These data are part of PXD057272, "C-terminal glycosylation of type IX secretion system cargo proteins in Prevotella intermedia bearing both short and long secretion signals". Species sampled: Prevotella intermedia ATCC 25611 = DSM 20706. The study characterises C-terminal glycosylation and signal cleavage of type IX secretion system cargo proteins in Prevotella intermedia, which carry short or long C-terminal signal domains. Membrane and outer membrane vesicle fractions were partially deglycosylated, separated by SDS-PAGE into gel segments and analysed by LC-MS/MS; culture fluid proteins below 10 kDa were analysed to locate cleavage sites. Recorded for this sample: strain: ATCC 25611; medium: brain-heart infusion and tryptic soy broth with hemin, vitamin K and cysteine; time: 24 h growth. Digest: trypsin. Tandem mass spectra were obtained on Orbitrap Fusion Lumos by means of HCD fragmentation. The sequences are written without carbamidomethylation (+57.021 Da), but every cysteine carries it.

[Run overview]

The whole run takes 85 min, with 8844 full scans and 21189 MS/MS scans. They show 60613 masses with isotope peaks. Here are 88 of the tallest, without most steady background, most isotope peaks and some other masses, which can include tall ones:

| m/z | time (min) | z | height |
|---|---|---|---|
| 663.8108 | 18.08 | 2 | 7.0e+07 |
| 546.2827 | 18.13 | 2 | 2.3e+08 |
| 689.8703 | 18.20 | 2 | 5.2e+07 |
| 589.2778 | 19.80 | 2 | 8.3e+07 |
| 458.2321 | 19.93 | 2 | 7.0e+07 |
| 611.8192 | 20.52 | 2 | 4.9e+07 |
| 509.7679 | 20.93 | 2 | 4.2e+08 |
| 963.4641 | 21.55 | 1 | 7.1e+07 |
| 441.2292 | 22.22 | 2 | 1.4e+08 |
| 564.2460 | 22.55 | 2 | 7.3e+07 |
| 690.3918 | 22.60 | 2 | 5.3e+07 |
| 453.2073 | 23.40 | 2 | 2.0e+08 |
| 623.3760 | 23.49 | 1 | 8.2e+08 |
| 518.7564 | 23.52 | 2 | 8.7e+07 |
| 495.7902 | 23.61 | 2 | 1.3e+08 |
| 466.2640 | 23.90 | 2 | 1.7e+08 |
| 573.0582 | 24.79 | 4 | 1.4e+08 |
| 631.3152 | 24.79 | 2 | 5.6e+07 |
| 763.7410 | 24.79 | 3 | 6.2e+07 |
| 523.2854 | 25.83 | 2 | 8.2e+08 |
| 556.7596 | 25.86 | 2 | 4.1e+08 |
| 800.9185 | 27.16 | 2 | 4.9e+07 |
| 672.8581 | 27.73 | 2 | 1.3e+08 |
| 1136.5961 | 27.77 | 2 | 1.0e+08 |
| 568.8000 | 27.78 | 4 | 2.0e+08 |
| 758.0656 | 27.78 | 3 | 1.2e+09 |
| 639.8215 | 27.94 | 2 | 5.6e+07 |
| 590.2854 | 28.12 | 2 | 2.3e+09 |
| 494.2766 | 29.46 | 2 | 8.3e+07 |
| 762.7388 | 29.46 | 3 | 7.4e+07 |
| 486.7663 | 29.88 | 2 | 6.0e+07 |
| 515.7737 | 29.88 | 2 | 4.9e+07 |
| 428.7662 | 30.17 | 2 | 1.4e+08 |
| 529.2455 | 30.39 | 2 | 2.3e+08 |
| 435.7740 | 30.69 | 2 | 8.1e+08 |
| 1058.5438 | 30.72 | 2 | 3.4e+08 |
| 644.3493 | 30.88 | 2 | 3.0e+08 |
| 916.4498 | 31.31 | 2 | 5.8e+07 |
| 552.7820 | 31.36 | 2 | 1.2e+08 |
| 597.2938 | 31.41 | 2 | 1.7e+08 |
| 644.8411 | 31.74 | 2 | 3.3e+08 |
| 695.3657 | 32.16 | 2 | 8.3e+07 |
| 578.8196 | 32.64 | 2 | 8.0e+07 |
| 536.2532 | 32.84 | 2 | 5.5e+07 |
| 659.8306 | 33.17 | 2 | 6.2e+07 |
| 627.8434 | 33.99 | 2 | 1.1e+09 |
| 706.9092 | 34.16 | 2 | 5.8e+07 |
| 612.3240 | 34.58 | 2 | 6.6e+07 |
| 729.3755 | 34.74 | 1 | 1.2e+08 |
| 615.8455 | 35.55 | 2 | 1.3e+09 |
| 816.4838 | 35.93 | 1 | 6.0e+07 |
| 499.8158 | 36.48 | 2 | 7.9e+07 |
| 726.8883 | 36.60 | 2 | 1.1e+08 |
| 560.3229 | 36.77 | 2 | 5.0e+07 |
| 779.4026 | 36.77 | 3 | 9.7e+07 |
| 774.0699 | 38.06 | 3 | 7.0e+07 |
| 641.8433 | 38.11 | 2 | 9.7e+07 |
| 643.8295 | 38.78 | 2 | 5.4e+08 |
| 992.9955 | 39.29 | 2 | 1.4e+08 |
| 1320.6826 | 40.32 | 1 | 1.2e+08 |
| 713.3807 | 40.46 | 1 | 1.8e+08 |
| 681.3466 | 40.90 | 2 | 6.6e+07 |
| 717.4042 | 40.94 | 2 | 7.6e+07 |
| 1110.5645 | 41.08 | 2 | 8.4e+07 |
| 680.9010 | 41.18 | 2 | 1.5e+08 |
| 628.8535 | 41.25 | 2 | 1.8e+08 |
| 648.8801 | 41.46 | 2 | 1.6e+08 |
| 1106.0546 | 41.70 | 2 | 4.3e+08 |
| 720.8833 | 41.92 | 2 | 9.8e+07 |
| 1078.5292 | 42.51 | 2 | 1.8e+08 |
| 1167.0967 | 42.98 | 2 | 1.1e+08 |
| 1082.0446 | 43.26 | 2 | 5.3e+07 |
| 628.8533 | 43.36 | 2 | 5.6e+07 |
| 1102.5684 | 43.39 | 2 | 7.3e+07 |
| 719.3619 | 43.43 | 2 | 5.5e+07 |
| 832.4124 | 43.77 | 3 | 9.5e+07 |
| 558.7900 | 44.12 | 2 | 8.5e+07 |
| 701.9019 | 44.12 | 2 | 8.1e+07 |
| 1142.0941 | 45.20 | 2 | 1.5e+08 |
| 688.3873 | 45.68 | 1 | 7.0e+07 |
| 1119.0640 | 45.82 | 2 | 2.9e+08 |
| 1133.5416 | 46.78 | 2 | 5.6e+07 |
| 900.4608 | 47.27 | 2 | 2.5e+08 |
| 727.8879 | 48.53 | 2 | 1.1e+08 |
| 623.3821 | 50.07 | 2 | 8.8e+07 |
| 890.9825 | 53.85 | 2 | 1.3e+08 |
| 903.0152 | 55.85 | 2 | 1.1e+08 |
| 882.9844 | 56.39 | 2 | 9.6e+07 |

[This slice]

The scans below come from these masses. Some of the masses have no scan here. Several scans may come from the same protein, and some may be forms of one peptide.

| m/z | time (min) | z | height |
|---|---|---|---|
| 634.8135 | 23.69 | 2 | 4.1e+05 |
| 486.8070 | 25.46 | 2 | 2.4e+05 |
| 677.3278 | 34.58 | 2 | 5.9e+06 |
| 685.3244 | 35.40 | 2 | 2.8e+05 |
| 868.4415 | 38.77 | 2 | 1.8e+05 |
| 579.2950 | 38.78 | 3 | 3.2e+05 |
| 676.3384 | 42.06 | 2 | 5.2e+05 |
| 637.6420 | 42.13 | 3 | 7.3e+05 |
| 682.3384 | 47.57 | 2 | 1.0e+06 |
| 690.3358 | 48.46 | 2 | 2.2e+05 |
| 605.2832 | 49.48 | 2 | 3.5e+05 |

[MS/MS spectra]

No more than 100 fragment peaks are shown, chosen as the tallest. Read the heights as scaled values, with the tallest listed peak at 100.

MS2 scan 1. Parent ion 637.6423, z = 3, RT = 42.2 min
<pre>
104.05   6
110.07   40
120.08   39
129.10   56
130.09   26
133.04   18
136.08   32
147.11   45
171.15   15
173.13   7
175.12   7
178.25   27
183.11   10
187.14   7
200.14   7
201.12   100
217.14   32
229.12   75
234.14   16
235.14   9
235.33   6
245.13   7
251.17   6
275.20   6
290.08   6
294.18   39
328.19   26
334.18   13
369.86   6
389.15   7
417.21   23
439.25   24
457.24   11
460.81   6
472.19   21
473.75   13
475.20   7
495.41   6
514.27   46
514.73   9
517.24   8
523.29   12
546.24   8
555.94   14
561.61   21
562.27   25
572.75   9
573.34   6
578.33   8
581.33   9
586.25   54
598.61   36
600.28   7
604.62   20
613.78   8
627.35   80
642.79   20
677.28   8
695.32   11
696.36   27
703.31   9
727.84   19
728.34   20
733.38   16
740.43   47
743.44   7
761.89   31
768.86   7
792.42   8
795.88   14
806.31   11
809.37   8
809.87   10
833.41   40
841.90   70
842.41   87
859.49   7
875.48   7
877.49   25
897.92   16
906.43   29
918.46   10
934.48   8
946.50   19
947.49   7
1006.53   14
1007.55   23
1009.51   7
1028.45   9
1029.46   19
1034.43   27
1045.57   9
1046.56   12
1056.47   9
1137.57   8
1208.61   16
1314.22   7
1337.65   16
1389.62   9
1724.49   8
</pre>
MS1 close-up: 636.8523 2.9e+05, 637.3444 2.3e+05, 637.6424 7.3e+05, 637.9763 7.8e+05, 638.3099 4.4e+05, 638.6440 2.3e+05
Ranking:
1. VECGKEAMEHILGYFK (confidence 99%)
Protein: DNA starvation/stationary phase protection protein (CTM58_00960, A0A2G9IG00)
Annotation: 147.11: y1+; 294.18: y2+; 457.24: y3+; 514.27: y4+; 627.35: y5+; 740.43: y6+; 877.49: y7+; 439.25: y7++; 1006.53: y8+; 1137.57: y9+; 1208.61: y10+; 1337.65: y11+; 733.38: y12++; 761.89: y13++; 841.90: y14++; 561.61: y14+++; 906.43: y15++; 604.62: y15+++; 229.12: b2+; 389.15: b3+; 703.31: b6+; 1034.43: b9+; 586.25: b10++; 642.79: b11++; 727.84: b13++; 809.37: b14++; 129.10: y1-H2O+; 130.09: y1-NH3+; 201.12: a2+; 290.08: EC internal; 334.18: LGY internal; 475.20: ECGK internal; 104.05: immonium M; 110.07: immonium H; 120.08: immonium F; 133.04: immonium C(cam); 136.08: immonium Y; 728.34: b13++ M+1; 809.87: b14++ M+1; 842.41: y14++ M+1

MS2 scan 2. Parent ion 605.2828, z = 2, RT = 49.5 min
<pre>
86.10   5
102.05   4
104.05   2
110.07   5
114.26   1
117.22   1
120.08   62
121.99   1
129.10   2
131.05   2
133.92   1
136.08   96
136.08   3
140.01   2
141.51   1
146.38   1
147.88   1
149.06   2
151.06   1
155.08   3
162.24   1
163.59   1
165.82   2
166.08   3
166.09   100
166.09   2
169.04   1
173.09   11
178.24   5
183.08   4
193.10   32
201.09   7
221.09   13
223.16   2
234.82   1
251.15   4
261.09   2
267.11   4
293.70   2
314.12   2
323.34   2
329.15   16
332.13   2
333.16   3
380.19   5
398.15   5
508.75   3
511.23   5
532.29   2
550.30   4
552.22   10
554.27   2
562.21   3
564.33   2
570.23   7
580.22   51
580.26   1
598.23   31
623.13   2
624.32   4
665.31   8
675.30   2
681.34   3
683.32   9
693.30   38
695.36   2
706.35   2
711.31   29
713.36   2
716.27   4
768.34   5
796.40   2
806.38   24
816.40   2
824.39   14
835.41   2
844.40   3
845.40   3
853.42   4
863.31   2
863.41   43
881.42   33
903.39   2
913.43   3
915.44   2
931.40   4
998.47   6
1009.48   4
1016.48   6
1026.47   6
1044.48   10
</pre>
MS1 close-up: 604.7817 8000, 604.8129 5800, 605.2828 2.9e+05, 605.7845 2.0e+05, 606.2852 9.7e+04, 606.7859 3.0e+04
Ranking:
1. EAMEHILGYF (confidence 99%)
Protein: DNA starvation/stationary phase protection protein (CTM58_00960, A0A2G9IG00)
Annotation: 166.09: y1+; 329.15: y2+; 1009.48: y8+; 201.09: b2+; 332.13: b3+; 598.23: b5+; 711.31: b6+; 824.39: b7+; 881.42: b8+; 1044.48: b9+; 183.08: b2-H2O+; 314.12: b3-H2O+; 580.22: b5-H2O+; 693.30: b6-H2O+; 806.38: b7-H2O+; 863.41: b8-H2O+; 1026.47: b9-H2O+; 102.05: a1+; 173.09: a2+; 570.23: a5+; 683.32: a6+; 796.40: a7+; 853.42: a8+; 1016.48: a9+; 193.10: GY-CO internal; 221.09: GY internal; 223.16: HI-CO internal; 251.15: HI internal; 261.09: ME internal; 267.11: EH internal; 380.19: EHI internal; 398.15: MEH internal; 511.23: MEHI internal; 86.10: immonium L/I; 104.05: immonium M; 110.07: immonium H; 120.08: immonium F; 136.08: immonium Y

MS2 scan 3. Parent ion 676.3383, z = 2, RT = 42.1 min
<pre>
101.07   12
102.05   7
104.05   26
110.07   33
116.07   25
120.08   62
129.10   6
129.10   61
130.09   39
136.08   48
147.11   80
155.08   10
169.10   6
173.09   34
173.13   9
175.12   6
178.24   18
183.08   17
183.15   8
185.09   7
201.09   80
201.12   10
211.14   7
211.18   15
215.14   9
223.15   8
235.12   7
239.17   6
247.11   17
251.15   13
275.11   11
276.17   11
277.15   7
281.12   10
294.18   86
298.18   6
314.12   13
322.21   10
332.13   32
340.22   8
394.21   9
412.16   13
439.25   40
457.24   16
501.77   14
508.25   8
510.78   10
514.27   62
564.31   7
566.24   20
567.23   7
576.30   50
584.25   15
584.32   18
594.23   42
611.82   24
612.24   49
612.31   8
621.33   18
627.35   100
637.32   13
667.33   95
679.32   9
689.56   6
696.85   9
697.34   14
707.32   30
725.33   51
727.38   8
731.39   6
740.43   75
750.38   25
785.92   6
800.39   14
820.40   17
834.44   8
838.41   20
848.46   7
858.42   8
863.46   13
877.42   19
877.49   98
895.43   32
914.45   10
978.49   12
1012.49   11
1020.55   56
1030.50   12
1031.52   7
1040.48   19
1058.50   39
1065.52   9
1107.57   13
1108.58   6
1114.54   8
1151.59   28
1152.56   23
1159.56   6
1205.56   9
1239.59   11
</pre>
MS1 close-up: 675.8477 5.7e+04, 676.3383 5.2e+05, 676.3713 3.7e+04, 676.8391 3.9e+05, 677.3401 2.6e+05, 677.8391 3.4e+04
Relative to scan 2, this peptide measures about 142.11 Da heavier. Recurring here: that scan's b2+ and b3+. Moved by the same mass: scan 2's y8+ to 1151.59 (y9+ here).
Ranking:
1. EAME[Methyl]HILGYFK (confidence 90%)
Protein: DNA starvation/stationary phase protection protein (CTM58_00960, A0A2G9IG00)
Annotation: 147.11: y1+; 294.18: y2+; 457.24: y3+; 514.27: y4+; 627.35: y5+; 740.43: y6+; 877.49: y7+; 439.25: y7++; 1020.55: y8+; 510.78: y8++; 1151.59: y9+; 576.30: y9++; 611.82: y10++; 201.09: b2+; 332.13: b3+; 612.24: b5+; 725.33: b6+; 838.41: b7+; 895.43: b8+; 1058.50: b9+; 1205.56: b10+; 129.10: y1-H2O+; 130.09: y1-NH3+; 276.17: y2-H2O+; 277.15: y2-NH3+; 501.77: y8-H2O++; 183.08: b2-H2O+; 314.12: b3-H2O+; 594.23: b5-H2O+; 707.32: b6-H2O+; 820.40: b7-H2O+; 877.42: b8-H2O+; 1040.48: b9-H2O+; 102.05: a1+; 173.09: a2+; 584.25: a5+; 697.34: a6+; 1030.50: a9+; 667.33: precursor-H2O++; 223.15: HI-CO internal; 247.11: ME[Methyl]-CO internal; 251.15: HI internal; 275.11: ME[Methyl] internal; 281.12: E[Methyl]H internal; 394.21: E[Methyl]HI internal; 412.16: ME[Methyl]H internal; 104.05: immonium M; 110.07: immonium H; 120.08: immonium F; 136.08: immonium Y

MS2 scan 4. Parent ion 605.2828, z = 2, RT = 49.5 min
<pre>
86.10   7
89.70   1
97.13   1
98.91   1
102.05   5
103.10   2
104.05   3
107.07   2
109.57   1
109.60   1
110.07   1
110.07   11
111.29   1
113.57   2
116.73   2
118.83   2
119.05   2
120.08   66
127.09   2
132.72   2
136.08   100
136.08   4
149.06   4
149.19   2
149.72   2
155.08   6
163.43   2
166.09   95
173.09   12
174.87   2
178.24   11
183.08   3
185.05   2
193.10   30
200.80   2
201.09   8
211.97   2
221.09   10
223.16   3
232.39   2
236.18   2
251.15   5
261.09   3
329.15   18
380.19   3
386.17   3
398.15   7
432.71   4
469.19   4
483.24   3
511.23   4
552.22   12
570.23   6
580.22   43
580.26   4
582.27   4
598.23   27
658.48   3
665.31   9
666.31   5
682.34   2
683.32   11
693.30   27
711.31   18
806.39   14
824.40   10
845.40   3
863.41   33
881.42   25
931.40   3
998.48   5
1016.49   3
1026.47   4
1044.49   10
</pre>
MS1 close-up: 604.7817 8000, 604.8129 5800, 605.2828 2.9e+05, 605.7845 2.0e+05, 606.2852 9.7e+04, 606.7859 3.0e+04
Same precursor as scan 2 and at about the same time. Shared peaks include scan 2's b2+, b5+, b6+, b7+, b8+, b9+, y1+ and y2+.
Ranking:
1. EAMEHILGYF (confidence 95%)
Protein: DNA starvation/stationary phase protection protein (CTM58_00960, A0A2G9IG00)
Annotation: 166.09: y1+; 329.15: y2+; 386.17: y3+; 201.09: b2+; 598.23: b5+; 711.31: b6+; 824.40: b7+; 881.42: b8+; 1044.49: b9+; 183.08: b2-H2O+; 580.22: b5-H2O+; 693.30: b6-H2O+; 806.39: b7-H2O+; 863.41: b8-H2O+; 1026.47: b9-H2O+; 102.05: a1+; 173.09: a2+; 570.23: a5+; 683.32: a6+; 1016.49: a9+; 193.10: GY-CO internal; 221.09: GY internal; 223.16: HI-CO internal; 251.15: HI internal; 261.09: ME internal; 380.19: EHI internal; 398.15: MEH internal; 469.19: AMEH internal; 511.23: MEHI internal; 86.10: immonium L/I; 104.05: immonium M; 110.07: immonium H; 120.08: immonium F; 136.08: immonium Y

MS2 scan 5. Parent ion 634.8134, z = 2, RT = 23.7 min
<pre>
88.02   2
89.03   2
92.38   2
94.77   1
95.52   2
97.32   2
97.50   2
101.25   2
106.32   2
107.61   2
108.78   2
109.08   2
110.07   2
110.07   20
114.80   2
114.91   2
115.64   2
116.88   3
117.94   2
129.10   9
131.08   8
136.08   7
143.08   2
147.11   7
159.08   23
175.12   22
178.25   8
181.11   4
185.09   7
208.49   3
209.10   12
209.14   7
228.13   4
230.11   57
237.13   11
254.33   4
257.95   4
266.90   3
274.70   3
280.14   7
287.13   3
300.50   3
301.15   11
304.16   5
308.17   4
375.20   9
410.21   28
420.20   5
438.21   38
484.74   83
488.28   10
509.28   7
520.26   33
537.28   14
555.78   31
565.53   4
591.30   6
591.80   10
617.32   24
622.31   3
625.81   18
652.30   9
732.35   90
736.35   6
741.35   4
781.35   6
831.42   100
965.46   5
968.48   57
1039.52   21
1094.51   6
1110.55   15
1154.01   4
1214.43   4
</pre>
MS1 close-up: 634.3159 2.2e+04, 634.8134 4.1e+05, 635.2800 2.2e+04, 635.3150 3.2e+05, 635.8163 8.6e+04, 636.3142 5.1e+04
Ranking:
1. SAAAHVDEIAER (confidence 99%)
Protein: DNA starvation/stationary phase protection protein (CTM58_00960, A0A2G9IG00)
Annotation: 175.12: y1+; 304.16: y2+; 375.20: y3+; 488.28: y4+; 617.32: y5+; 732.35: y6+; 831.42: y7+; 968.48: y8+; 484.74: y8++; 1039.52: y9+; 520.26: y9++; 1110.55: y10+; 555.78: y10++; 591.30: y11++; 159.08: b2+; 230.11: b3+; 301.15: b4+; 438.21: b5+; 537.28: b6+; 652.30: b7+; 781.35: b8+; 1094.51: b11+; 287.13: y2-NH3+; 420.20: b5-H2O+; 131.08: a2+; 410.21: a5+; 509.28: a6+; 625.81: precursor-H2O++; 143.08: AA internal; 181.11: AH-CO internal; 209.10: AH internal; 209.14: HV-CO internal; 237.13: HV internal; 280.14: AAH internal; 308.17: AHV internal; 110.07: immonium H

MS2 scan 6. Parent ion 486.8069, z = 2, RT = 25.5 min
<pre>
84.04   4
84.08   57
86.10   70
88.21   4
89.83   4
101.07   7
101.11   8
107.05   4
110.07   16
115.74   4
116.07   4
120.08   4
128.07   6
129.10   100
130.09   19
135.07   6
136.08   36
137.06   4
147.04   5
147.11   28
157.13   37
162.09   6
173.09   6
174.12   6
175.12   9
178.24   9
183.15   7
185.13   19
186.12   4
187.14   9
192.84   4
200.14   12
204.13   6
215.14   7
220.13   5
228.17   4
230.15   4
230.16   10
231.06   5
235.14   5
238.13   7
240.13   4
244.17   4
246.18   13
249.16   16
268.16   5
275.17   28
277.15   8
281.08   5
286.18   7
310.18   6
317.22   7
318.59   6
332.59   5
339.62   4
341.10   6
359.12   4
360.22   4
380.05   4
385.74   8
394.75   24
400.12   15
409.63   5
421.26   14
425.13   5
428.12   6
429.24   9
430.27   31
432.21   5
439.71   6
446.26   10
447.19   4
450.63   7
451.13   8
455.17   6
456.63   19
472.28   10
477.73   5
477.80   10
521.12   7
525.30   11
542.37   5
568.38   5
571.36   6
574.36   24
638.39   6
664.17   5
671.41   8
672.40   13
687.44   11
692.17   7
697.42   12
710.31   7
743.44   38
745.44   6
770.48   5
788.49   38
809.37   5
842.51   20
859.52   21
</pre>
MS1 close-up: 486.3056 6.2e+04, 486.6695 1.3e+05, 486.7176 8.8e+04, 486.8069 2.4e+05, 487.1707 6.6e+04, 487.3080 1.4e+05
Ranking:
1. IATIKELGK (confidence 99%)
Protein: DNA starvation/stationary phase protection protein (CTM58_00960, A0A2G9IG00)
Annotation: 147.11: y1+; 204.13: y2+; 317.22: y3+; 446.26: y4+; 574.36: y5+; 687.44: y6+; 788.49: y7+; 394.75: y7++; 859.52: y8+; 430.27: y8++; 185.13: b2+; 286.18: b3+; 129.10: y1-H2O+; 130.09: y1-NH3+; 186.12: y2-H2O+; 429.24: y4-NH3+; 770.48: y7-H2O+; 385.74: y7-H2O++; 421.26: y8-H2O++; 268.16: b3-H2O+; 638.39: b6-H2O+; 157.13: a2+; 477.80: precursor-H2O++; 84.04: immonium E-H2O; 84.08: immonium K-NH3; 86.10: immonium L/I; 101.11: immonium K

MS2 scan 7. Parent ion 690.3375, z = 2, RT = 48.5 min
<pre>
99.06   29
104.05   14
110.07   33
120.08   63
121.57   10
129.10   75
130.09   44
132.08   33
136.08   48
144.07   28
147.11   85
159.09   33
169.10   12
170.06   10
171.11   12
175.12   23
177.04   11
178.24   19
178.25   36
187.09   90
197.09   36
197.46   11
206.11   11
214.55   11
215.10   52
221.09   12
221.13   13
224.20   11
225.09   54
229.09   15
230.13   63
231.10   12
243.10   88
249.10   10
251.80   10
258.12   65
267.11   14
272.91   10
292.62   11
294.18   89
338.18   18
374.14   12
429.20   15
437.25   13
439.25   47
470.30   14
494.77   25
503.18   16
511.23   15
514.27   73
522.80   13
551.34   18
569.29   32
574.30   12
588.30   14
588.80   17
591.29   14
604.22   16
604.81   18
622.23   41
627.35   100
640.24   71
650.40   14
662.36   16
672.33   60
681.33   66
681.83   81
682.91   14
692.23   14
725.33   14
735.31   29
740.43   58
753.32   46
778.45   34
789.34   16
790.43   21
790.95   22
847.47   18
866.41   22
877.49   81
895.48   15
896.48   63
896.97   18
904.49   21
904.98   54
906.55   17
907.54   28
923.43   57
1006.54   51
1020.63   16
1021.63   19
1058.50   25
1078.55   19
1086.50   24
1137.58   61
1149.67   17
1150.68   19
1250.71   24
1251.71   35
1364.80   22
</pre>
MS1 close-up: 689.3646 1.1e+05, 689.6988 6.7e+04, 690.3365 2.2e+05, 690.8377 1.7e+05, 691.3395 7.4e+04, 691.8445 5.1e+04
Compared with scan 3, this peptide measures about 28.00 Da heavier. The peaks in common include that scan's y1+, y2+, y4+, y5+, y6+, y7+ and y7++. Shifted by that mass: scan 3's b5+ to 640.24, b6+ to 753.32, b7+ to 866.41, b8+ to 923.43, b9+ to 1086.50.
Ranking:
1. [Acetyl]-EAMEHILGYFK (confidence 90%)
Protein: DNA starvation/stationary phase protection protein (CTM58_00960, A0A2G9IG00)
Annotation: 147.11: y1+; 294.18: y2+; 514.27: y4+; 627.35: y5+; 740.43: y6+; 877.49: y7+; 439.25: y7++; 1006.54: y8+; 1137.58: y9+; 569.29: y9++; 604.81: y10++; 243.10: b2+; 374.14: b3+; 503.18: b4+; 640.24: b5+; 753.32: b6+; 866.41: b7+; 923.43: b8+; 1086.50: b9+; 129.10: y1-H2O+; 130.09: y1-NH3+; 494.77: y8-H2O++; 225.09: b2-H2O+; 622.23: b5-H2O+; 735.31: b6-H2O+; 144.07: a1+; 215.10: a2+; 725.33: a6+; 1058.50: a9+; 681.33: precursor-H2O++; 171.11: LG internal; 221.09: GY internal; 249.10: EH-H2O internal; 267.11: EH internal; 511.23: MEHI internal; 104.05: immonium M; 110.07: immonium H; 120.08: immonium F; 136.08: immonium Y; 681.83: precursor-H2O++ M+1

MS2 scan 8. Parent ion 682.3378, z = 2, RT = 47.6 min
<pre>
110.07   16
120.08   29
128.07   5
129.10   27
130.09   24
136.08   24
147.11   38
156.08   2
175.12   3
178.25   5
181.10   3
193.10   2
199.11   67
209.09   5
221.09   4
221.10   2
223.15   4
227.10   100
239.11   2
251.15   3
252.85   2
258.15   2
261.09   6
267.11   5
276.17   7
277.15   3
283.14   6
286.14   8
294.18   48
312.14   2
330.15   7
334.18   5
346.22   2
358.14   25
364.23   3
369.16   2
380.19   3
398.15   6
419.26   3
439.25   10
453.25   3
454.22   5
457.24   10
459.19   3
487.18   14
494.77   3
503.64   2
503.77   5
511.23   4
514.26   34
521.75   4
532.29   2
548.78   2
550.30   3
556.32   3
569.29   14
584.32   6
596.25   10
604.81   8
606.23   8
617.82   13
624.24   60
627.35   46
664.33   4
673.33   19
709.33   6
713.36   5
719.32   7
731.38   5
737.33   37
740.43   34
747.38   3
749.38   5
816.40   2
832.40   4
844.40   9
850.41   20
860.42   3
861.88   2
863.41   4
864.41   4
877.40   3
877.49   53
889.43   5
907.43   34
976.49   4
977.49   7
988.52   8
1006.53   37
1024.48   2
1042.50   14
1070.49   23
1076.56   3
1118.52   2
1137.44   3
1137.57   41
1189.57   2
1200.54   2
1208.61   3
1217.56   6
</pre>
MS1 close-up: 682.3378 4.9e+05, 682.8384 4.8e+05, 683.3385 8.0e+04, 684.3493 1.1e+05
Relative to scan 3, this peptide measures about 12.00 Da heavier. Shared peaks include scan 3's y1+, y2+, y3+, y4+, y5+, y6+, y7+ and y7++. Shifted by that mass: that scan's b5+ to 624.24, b6+ to 737.33, b7+ to 850.41, b8+ to 907.43, b9+ to 1070.49.
Ranking:
1. [Delta:H(2)C(2)]-EAMEHILGYFK (confidence 90%)
Protein: DNA starvation/stationary phase protection protein (CTM58_00960, A0A2G9IG00)
Annotation: 147.11: y1+; 294.18: y2+; 457.24: y3+; 514.26: y4+; 627.35: y5+; 740.43: y6+; 877.49: y7+; 439.25: y7++; 1006.53: y8+; 503.77: y8++; 1137.57: y9+; 569.29: y9++; 1208.61: y10+; 604.81: y10++; 227.10: b2+; 358.14: b3+; 487.18: b4+; 624.24: b5+; 737.33: b6+; 369.16: b6++; 850.41: b7+; 907.43: b8+; 454.22: b8++; 1070.49: b9+; 1217.56: b10+; 129.10: y1-H2O+; 130.09: y1-NH3+; 276.17: y2-H2O+; 277.15: y2-NH3+; 988.52: y8-H2O+; 494.77: y8-H2O++; 209.09: b2-H2O+; 606.23: b5-H2O+; 719.32: b6-H2O+; 832.40: b7-H2O+; 889.43: b8-H2O+; 128.07: a1+; 199.11: a2+; 330.15: a3+; 459.19: a4+; 596.25: a5+; 709.33: a6+; 1042.50: a9+; 1189.57: a10+; 673.33: precursor-H2O++; 193.10: GY-CO internal; 221.09: GY internal; 223.15: HI-CO internal; 239.11: EH-CO internal; 251.15: HI internal; 261.09: ME internal; 267.11: EH internal; 334.18: LGY internal; 364.23: HIL internal; 380.19: EHI internal; 398.15: MEH internal; 511.23: MEHI internal; 110.07: immonium H; 120.08: immonium F; 136.08: immonium Y

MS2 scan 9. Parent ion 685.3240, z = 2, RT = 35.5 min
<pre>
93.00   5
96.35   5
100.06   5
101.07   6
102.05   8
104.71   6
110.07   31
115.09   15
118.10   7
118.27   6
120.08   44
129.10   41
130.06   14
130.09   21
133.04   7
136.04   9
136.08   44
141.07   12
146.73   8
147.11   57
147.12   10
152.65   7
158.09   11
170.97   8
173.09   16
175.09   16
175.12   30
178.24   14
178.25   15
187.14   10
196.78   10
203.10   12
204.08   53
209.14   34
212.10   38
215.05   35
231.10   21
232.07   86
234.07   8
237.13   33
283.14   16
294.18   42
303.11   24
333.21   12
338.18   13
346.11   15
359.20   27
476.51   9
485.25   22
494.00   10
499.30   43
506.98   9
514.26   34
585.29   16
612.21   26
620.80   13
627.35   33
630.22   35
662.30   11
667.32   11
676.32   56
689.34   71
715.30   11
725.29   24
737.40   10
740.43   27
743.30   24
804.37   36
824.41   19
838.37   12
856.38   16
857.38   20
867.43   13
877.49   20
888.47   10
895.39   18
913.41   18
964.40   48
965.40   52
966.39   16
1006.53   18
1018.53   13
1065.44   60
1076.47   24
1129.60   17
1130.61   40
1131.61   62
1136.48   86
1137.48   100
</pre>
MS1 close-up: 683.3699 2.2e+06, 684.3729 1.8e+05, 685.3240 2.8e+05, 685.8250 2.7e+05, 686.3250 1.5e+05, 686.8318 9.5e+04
Relative to scan 8, this peptide measures about 5.97 Da heavier. The peaks in common include scan 8's y1+, y2+, y4+, y5+, y6+, y7+ and y8+. Shifted by that mass: that scan's b5+ to 630.22, b6+ to 743.30, b7+ to 856.38, b8+ to 913.41, b9+ to 1076.47.
Ranking:
1. EAM[Dioxidation]EHILGYFK (confidence 90%)
Protein: DNA starvation/stationary phase protection protein (CTM58_00960, A0A2G9IG00)
Annotation: 147.11: y1+; 294.18: y2+; 514.26: y4+; 627.35: y5+; 740.43: y6+; 877.49: y7+; 1006.53: y8+; 585.29: y9++; 620.80: y10++; 630.22: b5+; 743.30: b6+; 856.38: b7+; 913.41: b8+; 1076.47: b9+; 129.10: y1-H2O+; 130.09: y1-NH3+; 346.11: b3-H2O+; 612.21: b5-H2O+; 725.29: b6-H2O+; 838.37: b7-H2O+; 895.39: b8-H2O+; 102.05: a1+; 173.09: a2+; 676.32: precursor-H2O++; 110.07: immonium H; 120.08: immonium F; 136.08: immonium Y

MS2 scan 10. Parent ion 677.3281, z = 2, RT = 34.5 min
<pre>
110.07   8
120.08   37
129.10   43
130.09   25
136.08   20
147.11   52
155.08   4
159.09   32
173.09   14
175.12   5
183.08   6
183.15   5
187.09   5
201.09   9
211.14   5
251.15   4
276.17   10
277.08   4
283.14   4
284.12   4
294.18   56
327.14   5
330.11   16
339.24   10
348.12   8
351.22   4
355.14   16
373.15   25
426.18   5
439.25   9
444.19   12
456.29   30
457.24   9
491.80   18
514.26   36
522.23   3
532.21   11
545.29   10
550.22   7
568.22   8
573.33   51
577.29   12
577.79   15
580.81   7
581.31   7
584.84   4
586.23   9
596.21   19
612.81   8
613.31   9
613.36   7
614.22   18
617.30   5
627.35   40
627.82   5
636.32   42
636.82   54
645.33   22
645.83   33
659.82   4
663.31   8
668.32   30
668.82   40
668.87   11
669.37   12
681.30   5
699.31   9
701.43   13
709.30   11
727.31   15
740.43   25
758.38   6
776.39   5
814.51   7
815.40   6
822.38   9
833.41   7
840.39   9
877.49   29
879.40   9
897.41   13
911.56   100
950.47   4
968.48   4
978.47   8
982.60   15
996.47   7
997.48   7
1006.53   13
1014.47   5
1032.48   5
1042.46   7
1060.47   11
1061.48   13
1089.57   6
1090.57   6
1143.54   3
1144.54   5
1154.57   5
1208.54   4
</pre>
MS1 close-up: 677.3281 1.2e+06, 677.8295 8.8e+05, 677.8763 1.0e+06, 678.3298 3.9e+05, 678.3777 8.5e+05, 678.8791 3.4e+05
Compared with scan 3, the neutral mass is about 1.98 Da heavier. Recurring here: that scan's y1+, y2+, y3+, y4+, y5+, y6+, y7+ and y7++. Shifted by that mass: scan 3's b5+ to 614.22, b6+ to 727.31, b7+ to 840.39, b8+ to 897.41, b9+ to 1060.47.
Ranking:
1. EAM[Oxidation]EHILGYFK (confidence 99%)
Protein: DNA starvation/stationary phase protection protein (CTM58_00960, A0A2G9IG00)
Annotation: 147.11: y1+; 294.18: y2+; 457.24: y3+; 514.26: y4+; 627.35: y5+; 740.43: y6+; 877.49: y7+; 439.25: y7++; 1006.53: y8+; 577.29: y9++; 612.81: y10++; 201.09: b2+; 348.12: b3+; 614.22: b5+; 727.31: b6+; 840.39: b7+; 897.41: b8+; 1060.47: b9+; 129.10: y1-H2O+; 130.09: y1-NH3+; 276.17: y2-H2O+; 1089.57: y9-CH4SO+; 545.29: y9-CH4SO++; 580.81: y10-CH4SO++; 183.08: b2-H2O+; 284.12: b3-CH4SO+; 330.11: b3-H2O+; 550.22: b5-CH4SO+; 596.21: b5-H2O+; 663.31: b6-CH4SO+; 709.30: b6-H2O+; 776.39: b7-CH4SO+; 822.38: b7-H2O+; 833.41: b8-CH4SO+; 879.40: b8-H2O+; 996.47: b9-CH4SO+; 1042.46: b9-H2O+; 1143.54: b10-CH4SO+; 173.09: a2+; 586.23: a5+; 699.31: a6+; 1032.48: a9+; 645.33: precursor-CH4SO++; 668.32: precursor-H2O++; 251.15: HI internal; 277.08: M[Oxidation]E internal; 110.07: immonium H; 120.08: immonium F; 136.08: immonium Y; 577.79: y9++ M+1; 581.31: y10-CH4SO++ M+1; 613.31: y10++ M+1; 645.83: precursor-CH4SO++ M+1; 668.82: precursor-H2O++ M+1; 997.48: b9-CH4SO+ M+1; 1061.48: b9+ M+1; 1090.57: y9-CH4SO+ M+1

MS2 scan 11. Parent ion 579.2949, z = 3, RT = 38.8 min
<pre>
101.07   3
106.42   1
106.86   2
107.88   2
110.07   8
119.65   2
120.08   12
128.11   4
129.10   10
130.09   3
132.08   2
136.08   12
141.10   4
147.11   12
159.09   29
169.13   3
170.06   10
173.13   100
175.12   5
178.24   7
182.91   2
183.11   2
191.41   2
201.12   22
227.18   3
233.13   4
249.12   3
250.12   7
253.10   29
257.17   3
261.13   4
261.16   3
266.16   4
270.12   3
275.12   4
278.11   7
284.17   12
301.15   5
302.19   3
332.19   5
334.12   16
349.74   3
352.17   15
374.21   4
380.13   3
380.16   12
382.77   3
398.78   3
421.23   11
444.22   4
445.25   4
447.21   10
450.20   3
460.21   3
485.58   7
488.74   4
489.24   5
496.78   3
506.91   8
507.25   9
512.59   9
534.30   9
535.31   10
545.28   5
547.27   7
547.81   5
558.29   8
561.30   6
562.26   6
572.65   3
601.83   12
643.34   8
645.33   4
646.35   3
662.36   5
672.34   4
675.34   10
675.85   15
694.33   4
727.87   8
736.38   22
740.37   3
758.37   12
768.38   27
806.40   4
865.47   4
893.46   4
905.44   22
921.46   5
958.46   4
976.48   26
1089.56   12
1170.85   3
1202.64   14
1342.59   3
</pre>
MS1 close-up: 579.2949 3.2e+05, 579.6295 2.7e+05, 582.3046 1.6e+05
Ranking:
1. TVWM[Oxidation]LLAFAEHHHK (confidence 99%)
Protein: DNA starvation/stationary phase protection protein (CTM58_00960, A0A2G9IG00)
Annotation: 147.11: y1+; 284.17: y2+; 421.23: y3+; 558.29: y4+; 758.37: y6+; 905.44: y7+; 976.48: y8+; 488.74: y8++; 1089.56: y9+; 545.28: y9++; 1202.64: y10+; 601.83: y10++; 675.34: y11++; 768.38: y12++; 512.59: y12+++; 201.12: b2+; 129.10: y1-H2O+; 130.09: y1-NH3+; 266.16: y2-H2O+; 740.37: y6-H2O+; 444.22: y7-H2O++; 958.46: y8-H2O+; 643.34: y11-CH4SO++; 736.38: y12-CH4SO++; 183.11: b2-H2O+; 173.13: a2+; 227.18: LL internal; 233.13: M[Oxidation]L-CO internal; 261.13: M[Oxidation]L internal; 275.12: HH internal; 332.19: LAF internal; 334.12: WM[Oxidation] internal; 374.21: M[Oxidation]LL internal; 445.25: M[Oxidation]LLA internal; 447.21: WM[Oxidation]L internal; 110.07: immonium H; 120.08: immonium F; 159.09: immonium W; 489.24: y8++ M+1; 675.85: y11++ M+1

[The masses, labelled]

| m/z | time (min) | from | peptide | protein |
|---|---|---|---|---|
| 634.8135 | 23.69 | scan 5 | SAAAHVDEIAER | DNA starvation/stationary phase protection protein (A0A2G9IG00) |
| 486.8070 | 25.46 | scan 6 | IATIKELGK | DNA starvation/stationary phase protection protein (A0A2G9IG00) |
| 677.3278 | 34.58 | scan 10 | EAM[Oxidation]EHILGYFK | DNA starvation/stationary phase protection protein (A0A2G9IG00) |
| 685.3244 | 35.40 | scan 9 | EAM[Dioxidation]EHILGYFK | DNA starvation/stationary phase protection protein (A0A2G9IG00) |
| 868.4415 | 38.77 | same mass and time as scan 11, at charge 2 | TVWM[Oxidation]LLAFAEHHHK | DNA starvation/stationary phase protection protein (A0A2G9IG00) |
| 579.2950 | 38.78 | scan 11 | TVWM[Oxidation]LLAFAEHHHK | DNA starvation/stationary phase protection protein (A0A2G9IG00) |
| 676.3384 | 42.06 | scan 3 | EAME[Methyl]HILGYFK | DNA starvation/stationary phase protection protein (A0A2G9IG00) |
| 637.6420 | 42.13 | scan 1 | VECGKEAMEHILGYFK | DNA starvation/stationary phase protection protein (A0A2G9IG00) |
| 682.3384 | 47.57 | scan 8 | [Delta:H(2)C(2)]-EAMEHILGYFK | DNA starvation/stationary phase protection protein (A0A2G9IG00) |
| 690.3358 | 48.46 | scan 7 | [Acetyl]-EAMEHILGYFK | DNA starvation/stationary phase protection protein (A0A2G9IG00) |
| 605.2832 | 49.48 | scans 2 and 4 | EAMEHILGYF | DNA starvation/stationary phase protection protein (A0A2G9IG00) |

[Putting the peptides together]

- Scans 1, 2, 3, 4, 5, 6, 7, 8, 9, 10 and 11: 6 peptides of DNA starvation/stationary phase protection protein (CTM58_00960, A0A2G9IG00). These scans cover residues 60-71, 89-113 and 148-161 of its 169 residues.